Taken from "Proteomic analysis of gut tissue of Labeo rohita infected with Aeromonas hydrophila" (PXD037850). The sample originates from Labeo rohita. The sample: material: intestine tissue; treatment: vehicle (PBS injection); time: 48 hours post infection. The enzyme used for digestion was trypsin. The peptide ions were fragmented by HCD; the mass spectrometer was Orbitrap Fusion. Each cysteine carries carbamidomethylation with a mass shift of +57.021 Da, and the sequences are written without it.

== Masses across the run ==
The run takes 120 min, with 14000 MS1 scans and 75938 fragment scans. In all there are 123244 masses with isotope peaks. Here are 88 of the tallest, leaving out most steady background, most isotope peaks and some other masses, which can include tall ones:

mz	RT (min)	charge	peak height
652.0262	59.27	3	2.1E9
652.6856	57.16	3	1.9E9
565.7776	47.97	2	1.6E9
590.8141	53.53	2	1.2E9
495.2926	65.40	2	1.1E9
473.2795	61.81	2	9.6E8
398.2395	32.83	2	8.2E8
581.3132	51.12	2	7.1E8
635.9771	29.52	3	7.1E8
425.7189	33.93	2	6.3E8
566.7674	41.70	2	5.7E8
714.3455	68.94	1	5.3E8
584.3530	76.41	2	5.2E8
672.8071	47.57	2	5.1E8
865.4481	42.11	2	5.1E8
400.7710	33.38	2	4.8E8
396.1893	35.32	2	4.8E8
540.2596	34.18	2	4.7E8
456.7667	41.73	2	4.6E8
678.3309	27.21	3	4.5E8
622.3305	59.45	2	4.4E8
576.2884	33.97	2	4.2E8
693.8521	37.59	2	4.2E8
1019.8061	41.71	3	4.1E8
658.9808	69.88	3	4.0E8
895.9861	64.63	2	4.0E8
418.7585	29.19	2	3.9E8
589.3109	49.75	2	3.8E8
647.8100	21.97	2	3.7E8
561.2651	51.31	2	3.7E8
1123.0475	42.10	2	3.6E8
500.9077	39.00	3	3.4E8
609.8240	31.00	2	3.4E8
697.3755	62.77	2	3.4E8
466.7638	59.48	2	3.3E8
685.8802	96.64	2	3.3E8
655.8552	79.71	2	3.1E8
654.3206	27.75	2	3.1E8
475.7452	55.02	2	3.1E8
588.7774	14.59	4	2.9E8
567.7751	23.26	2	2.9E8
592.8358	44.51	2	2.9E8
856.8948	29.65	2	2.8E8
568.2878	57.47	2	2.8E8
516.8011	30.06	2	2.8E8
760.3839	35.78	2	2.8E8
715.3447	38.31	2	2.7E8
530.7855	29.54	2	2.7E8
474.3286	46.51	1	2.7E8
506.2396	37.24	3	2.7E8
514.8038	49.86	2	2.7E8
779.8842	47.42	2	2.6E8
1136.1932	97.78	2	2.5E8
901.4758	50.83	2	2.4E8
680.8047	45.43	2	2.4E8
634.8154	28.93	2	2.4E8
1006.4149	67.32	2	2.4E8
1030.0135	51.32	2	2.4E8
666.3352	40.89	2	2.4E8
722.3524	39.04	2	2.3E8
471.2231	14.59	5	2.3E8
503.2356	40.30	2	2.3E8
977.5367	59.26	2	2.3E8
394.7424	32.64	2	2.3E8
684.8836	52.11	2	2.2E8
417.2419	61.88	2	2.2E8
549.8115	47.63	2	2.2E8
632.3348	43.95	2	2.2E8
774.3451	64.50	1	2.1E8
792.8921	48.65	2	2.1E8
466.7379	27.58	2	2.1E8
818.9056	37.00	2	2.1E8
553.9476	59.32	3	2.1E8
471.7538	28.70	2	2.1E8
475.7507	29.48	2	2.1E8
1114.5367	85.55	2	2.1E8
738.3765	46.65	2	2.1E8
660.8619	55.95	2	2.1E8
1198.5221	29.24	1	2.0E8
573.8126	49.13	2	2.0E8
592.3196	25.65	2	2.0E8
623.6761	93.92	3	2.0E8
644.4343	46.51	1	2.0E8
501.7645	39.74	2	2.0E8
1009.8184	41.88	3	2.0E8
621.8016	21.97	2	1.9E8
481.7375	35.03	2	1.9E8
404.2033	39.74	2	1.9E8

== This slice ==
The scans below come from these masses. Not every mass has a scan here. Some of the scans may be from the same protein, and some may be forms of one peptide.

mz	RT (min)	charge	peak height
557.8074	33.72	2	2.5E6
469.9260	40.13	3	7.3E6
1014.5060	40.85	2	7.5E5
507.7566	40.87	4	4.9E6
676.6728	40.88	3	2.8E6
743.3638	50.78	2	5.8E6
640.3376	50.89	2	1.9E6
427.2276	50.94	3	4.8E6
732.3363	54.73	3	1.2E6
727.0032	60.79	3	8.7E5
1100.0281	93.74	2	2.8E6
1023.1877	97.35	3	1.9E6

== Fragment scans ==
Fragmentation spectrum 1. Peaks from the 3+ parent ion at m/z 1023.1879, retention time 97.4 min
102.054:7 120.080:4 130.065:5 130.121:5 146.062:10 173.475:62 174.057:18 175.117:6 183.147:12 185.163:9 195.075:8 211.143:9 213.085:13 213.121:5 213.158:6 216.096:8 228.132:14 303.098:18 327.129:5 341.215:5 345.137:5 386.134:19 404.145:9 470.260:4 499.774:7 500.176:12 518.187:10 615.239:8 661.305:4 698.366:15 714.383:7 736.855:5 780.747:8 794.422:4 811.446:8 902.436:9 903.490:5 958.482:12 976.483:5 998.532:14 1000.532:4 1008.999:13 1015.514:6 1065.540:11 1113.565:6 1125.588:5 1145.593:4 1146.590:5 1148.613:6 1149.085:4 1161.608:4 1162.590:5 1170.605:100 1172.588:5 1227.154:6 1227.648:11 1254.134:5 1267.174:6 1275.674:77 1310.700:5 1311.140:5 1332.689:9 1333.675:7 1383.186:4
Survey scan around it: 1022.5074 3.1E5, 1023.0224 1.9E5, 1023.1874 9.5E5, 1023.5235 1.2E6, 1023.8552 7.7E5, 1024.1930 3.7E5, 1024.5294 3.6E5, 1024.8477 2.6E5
Best candidate: (ac)-METNPIPILTIQTTPFDDQRPGTNGLR (0.99)
Protein: Phosphoglucomutase 5 (ROHU_026254, A0A498MBC1)
Fragment matches:
1170.605 y21++
1275.674 y23++
386.134 b3-H2O
303.098 b2
174.057 b1
998.532 y9
1008.999 y18++
958.482 y17++
183.147 internal PI-CO
500.176 b4-H2O
1227.648 y22++ 13C
1065.540 y19++
146.062 a1
518.187 b4
404.145 b3
211.143 internal PI
1332.689 y24++
216.096 internal TN
615.239 b5
499.774 y9++
714.383 y7
102.054 Imm-E
175.117 y1
1113.565 y10
1227.154 y22++
345.137 internal ETN
736.855 y13++
327.129 internal ETN-H2O
120.080 Imm-F
1161.608 y21-H2O++

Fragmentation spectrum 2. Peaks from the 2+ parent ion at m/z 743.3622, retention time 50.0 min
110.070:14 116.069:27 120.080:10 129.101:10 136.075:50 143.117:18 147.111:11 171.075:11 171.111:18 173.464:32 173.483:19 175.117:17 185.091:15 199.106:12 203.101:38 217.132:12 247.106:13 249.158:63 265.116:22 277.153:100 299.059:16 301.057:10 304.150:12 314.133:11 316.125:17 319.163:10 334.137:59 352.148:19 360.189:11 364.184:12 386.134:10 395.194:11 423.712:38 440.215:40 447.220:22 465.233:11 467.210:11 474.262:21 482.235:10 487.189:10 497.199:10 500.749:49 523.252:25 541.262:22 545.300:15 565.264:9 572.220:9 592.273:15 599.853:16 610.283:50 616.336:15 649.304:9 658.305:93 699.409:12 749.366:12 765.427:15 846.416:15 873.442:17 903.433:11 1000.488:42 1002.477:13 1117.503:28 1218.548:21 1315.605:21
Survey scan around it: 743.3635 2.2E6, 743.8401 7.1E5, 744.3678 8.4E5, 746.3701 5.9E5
Best candidate: GIPTDEEQAAGLER (0.99)
Protein: Cytochrome c oxidase subunit 5B, mitochondrial (H4Q32_009627, A0ABQ8M5G2)
Fragment matches:
658.305 y12++
1117.503 y10
1218.548 y11
474.262 y4
1315.605 y12
143.117 a2
171.111 b2
175.117 y1
873.442 y8
616.336 y6
545.300 y5
1002.477 y9
364.184 y7-NH3++
314.133 internal PTD
649.304 y12-H2O++

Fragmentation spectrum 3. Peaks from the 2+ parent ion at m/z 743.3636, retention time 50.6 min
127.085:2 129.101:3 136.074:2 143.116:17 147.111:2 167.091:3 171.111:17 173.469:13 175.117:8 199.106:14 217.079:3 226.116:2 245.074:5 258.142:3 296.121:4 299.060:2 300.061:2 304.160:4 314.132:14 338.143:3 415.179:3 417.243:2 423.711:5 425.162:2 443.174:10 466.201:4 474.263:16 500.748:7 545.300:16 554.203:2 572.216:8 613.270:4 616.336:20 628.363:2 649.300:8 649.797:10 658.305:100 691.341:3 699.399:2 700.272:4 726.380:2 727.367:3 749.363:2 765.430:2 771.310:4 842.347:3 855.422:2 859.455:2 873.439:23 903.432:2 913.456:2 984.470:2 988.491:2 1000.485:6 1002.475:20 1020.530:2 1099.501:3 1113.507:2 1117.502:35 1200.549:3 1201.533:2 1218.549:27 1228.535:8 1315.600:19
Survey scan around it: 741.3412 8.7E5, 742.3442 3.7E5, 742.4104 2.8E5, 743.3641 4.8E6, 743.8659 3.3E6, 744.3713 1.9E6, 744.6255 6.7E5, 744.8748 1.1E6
The same precursor as scan 2. Recurring here: scan 2's y5, y6, y8, y9, y10, y11, y12 and y12++.
Best candidate: GIPTDEEQAAGLER (0.99)
Protein: Cytochrome c oxidase subunit 5B, mitochondrial (H4Q32_009627, A0ABQ8M5G2)
Fragment matches:
658.305 y12++
1117.502 y10
1218.549 y11
873.439 y8
616.336 y6
1002.475 y9
1315.600 y12
143.116 a2
171.111 b2
474.263 y4
545.300 y5
199.106 internal PT
314.132 internal PTD
443.174 internal PTDE
649.797 y12-NH3++
572.216 internal PTDEE
649.300 y12-H2O++
175.117 y1
245.074 internal DE
700.272 internal PTDEEQ
296.121 internal PTD-H2O
304.160 y2
727.367 y7-NH3
1200.549 y11-H2O
217.079 internal TD
1099.501 y10-H2O
984.470 y9-H2O
726.380 y7-H2O
417.243 y3
1201.533 y11-NH3
855.422 y8-H2O

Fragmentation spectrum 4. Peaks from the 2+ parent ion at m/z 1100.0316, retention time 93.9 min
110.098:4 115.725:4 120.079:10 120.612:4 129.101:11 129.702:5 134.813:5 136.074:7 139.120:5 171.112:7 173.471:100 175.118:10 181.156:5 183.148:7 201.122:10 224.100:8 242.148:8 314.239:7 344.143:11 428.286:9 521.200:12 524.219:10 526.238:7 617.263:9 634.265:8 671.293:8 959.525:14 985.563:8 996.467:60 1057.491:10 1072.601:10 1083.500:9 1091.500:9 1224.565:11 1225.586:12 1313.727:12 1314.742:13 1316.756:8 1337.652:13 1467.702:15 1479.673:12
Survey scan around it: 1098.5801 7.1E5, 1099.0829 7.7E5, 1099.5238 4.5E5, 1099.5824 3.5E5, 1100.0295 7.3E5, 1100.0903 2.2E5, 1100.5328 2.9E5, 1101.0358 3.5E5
Best candidate: no peptide assigned

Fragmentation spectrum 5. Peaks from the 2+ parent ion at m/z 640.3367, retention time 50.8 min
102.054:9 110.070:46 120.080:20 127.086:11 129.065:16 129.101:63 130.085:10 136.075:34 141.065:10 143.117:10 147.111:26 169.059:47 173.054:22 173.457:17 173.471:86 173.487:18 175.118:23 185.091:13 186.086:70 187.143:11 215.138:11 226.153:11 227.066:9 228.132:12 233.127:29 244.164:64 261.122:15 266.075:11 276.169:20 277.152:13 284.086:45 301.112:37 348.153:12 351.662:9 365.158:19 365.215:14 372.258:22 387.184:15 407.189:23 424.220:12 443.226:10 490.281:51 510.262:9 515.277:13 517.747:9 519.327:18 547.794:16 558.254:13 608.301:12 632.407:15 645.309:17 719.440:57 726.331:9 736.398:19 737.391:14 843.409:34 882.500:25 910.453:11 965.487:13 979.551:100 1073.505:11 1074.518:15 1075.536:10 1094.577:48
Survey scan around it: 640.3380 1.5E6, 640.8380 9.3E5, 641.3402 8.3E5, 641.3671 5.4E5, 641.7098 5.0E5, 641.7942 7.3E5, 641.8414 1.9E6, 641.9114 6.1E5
Best candidate: GQDPYSIFKPK (0.99)
Protein: Cytochrome c oxidase subunit 5B, mitochondrial (H4Q32_009627, A0ABQ8M5G2)
Fragment matches:
979.551 y8
186.086 b2
244.164 y2
129.101 y1-H2O
719.440 y6
490.281 y8++
1094.577 y9
169.059 b2-NH3
284.086 b3-NH3
301.112 b3
136.075 Imm-Y
233.127 internal PY-CO
147.111 y1
882.500 y7
372.258 y3
120.080 Imm-F
276.169 internal FK
736.398 internal PYSIFK
519.327 y4
547.794 y9++
632.407 y5
261.122 internal PY
348.153 internal PYS
608.301 internal PYSIF
226.153 y2-H2O
130.085 y1-NH3

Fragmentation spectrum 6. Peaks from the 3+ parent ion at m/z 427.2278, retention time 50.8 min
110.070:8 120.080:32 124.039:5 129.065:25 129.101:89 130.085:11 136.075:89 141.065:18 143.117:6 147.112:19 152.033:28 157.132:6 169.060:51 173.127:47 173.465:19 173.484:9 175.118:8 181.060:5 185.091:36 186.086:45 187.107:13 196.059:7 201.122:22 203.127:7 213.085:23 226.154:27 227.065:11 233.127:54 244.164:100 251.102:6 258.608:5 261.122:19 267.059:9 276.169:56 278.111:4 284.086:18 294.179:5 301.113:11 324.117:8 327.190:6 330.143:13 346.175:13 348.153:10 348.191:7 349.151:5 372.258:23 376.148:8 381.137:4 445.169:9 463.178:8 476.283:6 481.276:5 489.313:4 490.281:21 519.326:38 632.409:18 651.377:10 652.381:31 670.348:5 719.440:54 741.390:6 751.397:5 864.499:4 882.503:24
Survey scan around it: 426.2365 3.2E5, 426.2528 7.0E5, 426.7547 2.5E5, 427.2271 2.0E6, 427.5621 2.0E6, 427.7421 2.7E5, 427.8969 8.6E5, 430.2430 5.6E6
Same neutral mass as scan 5, in a different charge state and at about the same time. The peaks in common include that scan's y1, y2, y3, y4, y5, y6, y7 and y8++.
Best candidate: GQDPYSIFKPK (0.99)
Protein: Cytochrome c oxidase subunit 5B, mitochondrial (H4Q32_009627, A0ABQ8M5G2)
Fragment matches:
244.164 y2
129.101 y1-H2O
136.075 Imm-Y
276.169 internal FK
233.127 internal PY-CO
719.440 y6
169.060 b2-NH3
173.127 internal SI-CO
186.086 b2
519.326 y4
185.091 internal DP-CO
120.080 Imm-F
226.154 y2-H2O
882.503 y7
372.258 y3
213.085 internal DP
201.122 internal SI
490.281 y8++
147.112 y1
261.122 internal PY
632.409 y5
284.086 b3-NH3
330.143 internal PYS-H2O
130.085 y1-NH3
301.113 b3
348.153 internal PYS
463.178 internal DPYS
376.148 internal DPY
348.191 internal SIF
251.102 internal YS
327.190 y8+++
476.283 internal SIFK
481.276 y8-H2O++
381.137 b4-NH3
864.499 y7-H2O

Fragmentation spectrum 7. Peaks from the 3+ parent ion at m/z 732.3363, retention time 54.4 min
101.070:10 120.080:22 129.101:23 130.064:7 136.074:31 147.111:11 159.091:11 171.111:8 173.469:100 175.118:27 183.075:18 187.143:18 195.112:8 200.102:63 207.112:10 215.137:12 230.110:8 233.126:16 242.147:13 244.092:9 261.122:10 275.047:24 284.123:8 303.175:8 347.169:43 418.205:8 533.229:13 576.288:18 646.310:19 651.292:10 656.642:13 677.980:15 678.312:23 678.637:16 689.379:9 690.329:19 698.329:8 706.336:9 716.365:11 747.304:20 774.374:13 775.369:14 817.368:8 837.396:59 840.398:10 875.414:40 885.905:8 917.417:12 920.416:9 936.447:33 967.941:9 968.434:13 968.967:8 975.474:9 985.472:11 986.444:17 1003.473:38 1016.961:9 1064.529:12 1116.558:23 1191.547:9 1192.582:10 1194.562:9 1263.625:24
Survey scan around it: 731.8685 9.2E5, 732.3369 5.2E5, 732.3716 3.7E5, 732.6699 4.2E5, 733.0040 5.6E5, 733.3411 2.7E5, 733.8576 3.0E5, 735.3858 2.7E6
Best candidate: YPTM(ox)YSDKEQVFNCIQR (0.99)
Protein: Transmembrane 50A (ROHU_011057, A0A498LMZ1)
Fragment matches:
837.396 y6
136.074 Imm-Y
175.118 y1
678.312 y16+++ 13C
120.080 Imm-F
690.329 y5
576.288 y4
233.126 a2
677.980 y16+++
968.434 y15++ 13C
1064.529 y8
917.417 y14++
101.070 Imm-Q
261.122 b2
967.941 y15++
303.175 y2
Probably mixed in: AQFLQTQLDNER [z=2] - b2 200.102, b3 347.169, y3 418.205, y4 533.229, y5 646.310, y7 875.414, y8 1003.473, y9 1116.558, y10 1263.625

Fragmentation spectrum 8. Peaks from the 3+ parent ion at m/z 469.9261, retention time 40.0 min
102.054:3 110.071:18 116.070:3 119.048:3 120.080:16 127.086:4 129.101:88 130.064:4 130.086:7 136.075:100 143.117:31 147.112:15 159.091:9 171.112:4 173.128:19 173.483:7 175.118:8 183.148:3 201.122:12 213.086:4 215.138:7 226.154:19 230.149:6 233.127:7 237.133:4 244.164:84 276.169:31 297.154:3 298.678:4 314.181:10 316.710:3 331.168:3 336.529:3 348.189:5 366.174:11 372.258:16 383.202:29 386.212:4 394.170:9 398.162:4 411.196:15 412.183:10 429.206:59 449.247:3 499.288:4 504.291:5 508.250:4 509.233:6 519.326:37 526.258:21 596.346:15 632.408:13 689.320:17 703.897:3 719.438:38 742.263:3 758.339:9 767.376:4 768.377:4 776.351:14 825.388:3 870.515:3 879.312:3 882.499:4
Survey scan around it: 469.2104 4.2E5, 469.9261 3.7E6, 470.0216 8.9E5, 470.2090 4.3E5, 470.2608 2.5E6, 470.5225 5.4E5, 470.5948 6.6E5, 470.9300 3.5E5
Compared with scan 6, this peptide measures about 128.09 Da heavier. The peaks in common include that scan's y1, y2, y3, y4, y5, y6 and y7. Moved by the same mass: that scan's b2 to 314.181 (b3 here), b3 to 429.206 (b4 here).
Best candidate: KGQDPYSIFKPK (0.99)
Protein: Cytochrome c oxidase subunit 5B, mitochondrial (H4Q32_009627, A0ABQ8M5G2)
Fragment matches:
136.075 Imm-Y
129.101 y1-H2O
244.164 y2
429.206 b4
719.438 y6
519.326 y4
276.169 internal FK
526.258 b5
173.128 internal SI-CO
226.154 y2-H2O
689.320 b6
372.258 y3
120.080 Imm-F
411.196 b4-H2O
147.112 y1
776.351 b7
632.408 y5
201.122 internal SI
412.183 b4-NH3
314.181 b3
758.339 b7-H2O
130.086 y1-NH3
509.233 b5-NH3
348.189 internal SIF
508.250 b5-H2O
213.086 internal DP
882.499 y7
398.162 internal GQDP
297.154 b3-NH3
316.710 y5++

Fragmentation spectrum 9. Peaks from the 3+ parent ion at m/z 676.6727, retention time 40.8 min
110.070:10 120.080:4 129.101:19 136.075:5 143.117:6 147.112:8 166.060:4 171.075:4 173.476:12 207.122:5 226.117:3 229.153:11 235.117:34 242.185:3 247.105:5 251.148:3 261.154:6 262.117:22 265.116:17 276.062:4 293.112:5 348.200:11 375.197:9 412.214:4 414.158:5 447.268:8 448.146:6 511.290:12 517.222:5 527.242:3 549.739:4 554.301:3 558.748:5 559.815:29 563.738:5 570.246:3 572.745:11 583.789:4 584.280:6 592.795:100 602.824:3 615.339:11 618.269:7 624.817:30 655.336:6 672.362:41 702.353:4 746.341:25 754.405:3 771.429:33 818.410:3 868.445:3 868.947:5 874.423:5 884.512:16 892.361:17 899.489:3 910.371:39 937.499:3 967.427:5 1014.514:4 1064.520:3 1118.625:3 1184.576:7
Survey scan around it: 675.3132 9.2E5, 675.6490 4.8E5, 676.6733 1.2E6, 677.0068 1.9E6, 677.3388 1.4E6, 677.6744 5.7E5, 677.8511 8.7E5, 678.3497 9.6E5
Best candidate: EYTGTKDDPHIVPSINNK (0.99)
Protein: Cytochrome c oxidase subunit 5B, mitochondrial (H4Q32_009627, A0ABQ8M5G2)
Fragment matches:
672.362 y6
910.371 b8
771.429 y7
559.815 y10++
129.101 y1-H2O
265.116 a2
892.361 b8-H2O
884.512 y8
511.290 y9++
348.200 internal PHI
572.745 b10++
110.070 Imm-H
375.197 y3
447.268 internal PHIV
147.112 y1
261.154 y2
655.336 y6-NH3
563.738 b10-H2O++
136.075 Imm-Y
868.947 y16++ 13C
293.112 b2
412.214 internal PSIN
1118.625 y10
868.445 y16++
754.405 y7-NH3

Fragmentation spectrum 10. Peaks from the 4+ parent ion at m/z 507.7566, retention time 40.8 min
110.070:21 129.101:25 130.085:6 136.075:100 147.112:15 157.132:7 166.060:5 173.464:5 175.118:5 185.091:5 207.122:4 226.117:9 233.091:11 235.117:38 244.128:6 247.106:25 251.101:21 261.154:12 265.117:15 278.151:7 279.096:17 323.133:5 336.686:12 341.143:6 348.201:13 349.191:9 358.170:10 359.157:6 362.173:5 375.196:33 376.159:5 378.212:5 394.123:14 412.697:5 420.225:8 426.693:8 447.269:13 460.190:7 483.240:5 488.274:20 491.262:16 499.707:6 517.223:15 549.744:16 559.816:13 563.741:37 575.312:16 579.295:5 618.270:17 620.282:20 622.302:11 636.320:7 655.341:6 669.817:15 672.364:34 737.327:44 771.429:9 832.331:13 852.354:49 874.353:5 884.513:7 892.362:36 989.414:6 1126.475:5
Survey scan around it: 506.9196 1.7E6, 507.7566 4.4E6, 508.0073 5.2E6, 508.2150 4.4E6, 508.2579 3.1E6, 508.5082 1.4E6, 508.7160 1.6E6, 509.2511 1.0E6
The same neutral mass as scan 9, in a different charge state and at about the same time. Shared peaks include that scan's y1, y2, y3, y6, y7, y8 and y10++.
Best candidate: EYTGTKDDPHIVPSINNK (0.99)
Protein: Cytochrome c oxidase subunit 5B, mitochondrial (H4Q32_009627, A0ABQ8M5G2)
Fragment matches:
136.075 Imm-Y
235.117 internal PH
563.741 b10-H2O++
892.362 b8-H2O
672.364 y6
375.196 y3
129.101 y1-H2O
110.070 Imm-H
620.282 b11-H2O++
575.312 y5
669.817 b12-H2O++
265.117 a2
147.112 y1
348.201 internal PHI
447.269 internal PHIV
559.816 y10++
261.154 y2
336.686 y6++
358.170 y3-NH3
771.429 y7
884.513 y8
655.341 y6-NH3
989.414 b9-H2O
130.085 y1-NH3
244.128 y2-NH3
359.157 internal KDD
579.295 y16+++
1126.475 b10-H2O
185.091 internal PS
207.122 internal PH-CO
Probably mixed in: YDDMAAAMK [z=2] - y2 278.151, b2 279.096, b3 394.123, y4 420.225, y5 491.262, y6 622.302, y7 737.327, y8 852.354

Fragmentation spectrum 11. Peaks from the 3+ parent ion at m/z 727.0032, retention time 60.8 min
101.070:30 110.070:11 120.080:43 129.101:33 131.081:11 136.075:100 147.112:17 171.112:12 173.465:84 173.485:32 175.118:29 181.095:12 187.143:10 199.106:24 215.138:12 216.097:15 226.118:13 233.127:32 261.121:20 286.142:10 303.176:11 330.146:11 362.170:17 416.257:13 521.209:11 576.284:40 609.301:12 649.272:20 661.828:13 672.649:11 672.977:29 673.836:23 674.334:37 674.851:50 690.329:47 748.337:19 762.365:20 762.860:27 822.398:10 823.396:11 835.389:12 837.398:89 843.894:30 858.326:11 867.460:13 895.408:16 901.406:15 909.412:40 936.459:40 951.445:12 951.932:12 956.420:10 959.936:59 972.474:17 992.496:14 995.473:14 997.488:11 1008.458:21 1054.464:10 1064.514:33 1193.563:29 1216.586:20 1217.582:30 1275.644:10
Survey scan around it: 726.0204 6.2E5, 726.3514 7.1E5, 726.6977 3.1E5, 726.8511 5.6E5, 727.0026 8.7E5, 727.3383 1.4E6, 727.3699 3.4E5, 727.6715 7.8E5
Relative to scan 7, the neutral mass is about 16.00 Da lighter. Recurring here: that scan's b2, y1, y2, y4, y5, y6 and y8. Shifted by that mass, divided by the ion's charge: that scan's y14++ to 909.412, y15++ to 959.936.
Best candidate: YPTMYSDKEQVFNCIQR (0.99)
Protein: Transmembrane 50A (ROHU_011057, A0A498LMZ1)
Fragment matches:
136.075 Imm-Y
837.398 y6
959.936 y15++
690.329 y5
120.080 Imm-F
909.412 y14++
576.284 y4
936.459 y7
1064.514 y8
233.127 a2
843.894 y13++
101.070 Imm-Q
175.118 y1
1193.563 y9
762.860 y12++ 13C
199.106 internal PT
1008.458 y16++
261.121 b2
762.365 y12++
362.170 b3
416.257 y3
835.389 y13-NH3++
171.112 internal PT-CO
181.095 internal PT-H2O
330.146 internal PTM
858.326 b7
303.176 y2

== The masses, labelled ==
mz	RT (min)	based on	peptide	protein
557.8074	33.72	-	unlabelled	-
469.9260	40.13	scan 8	KGQDPYSIFKPK	Cytochrome c oxidase subunit 5B, mitochondrial (A0ABQ8M5G2)
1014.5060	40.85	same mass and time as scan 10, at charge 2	EYTGTKDDPHIVPSINNK	Cytochrome c oxidase subunit 5B, mitochondrial (A0ABQ8M5G2)
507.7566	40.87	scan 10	EYTGTKDDPHIVPSINNK	Cytochrome c oxidase subunit 5B, mitochondrial (A0ABQ8M5G2)
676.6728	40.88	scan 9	EYTGTKDDPHIVPSINNK	Cytochrome c oxidase subunit 5B, mitochondrial (A0ABQ8M5G2)
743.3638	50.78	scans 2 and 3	GIPTDEEQAAGLER	Cytochrome c oxidase subunit 5B, mitochondrial (A0ABQ8M5G2)
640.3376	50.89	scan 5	GQDPYSIFKPK	Cytochrome c oxidase subunit 5B, mitochondrial (A0ABQ8M5G2)
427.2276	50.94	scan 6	GQDPYSIFKPK	Cytochrome c oxidase subunit 5B, mitochondrial (A0ABQ8M5G2)
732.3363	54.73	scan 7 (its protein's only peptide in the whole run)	YPTM(ox)YSDKEQVFNCIQR	Transmembrane 50A (A0A498LMZ1) (rests on one peptide)
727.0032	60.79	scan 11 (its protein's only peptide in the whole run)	YPTMYSDKEQVFNCIQR	Transmembrane 50A (A0A498LMZ1) (rests on one peptide)
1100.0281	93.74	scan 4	unlabelled	-
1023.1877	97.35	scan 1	(ac)-METNPIPILTIQTTPFDDQRPGTNGLR	Phosphoglucomutase 5 (A0A498MBC1)

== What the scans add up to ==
- Scans 2, 3, 5, 6, 8, 9 and 10: 4 peptides of Cytochrome c oxidase subunit 5B, mitochondrial (H4Q32_009627, A0ABQ8M5G2). These scans cover residues 33-46 and 54-83 of its 129 residues.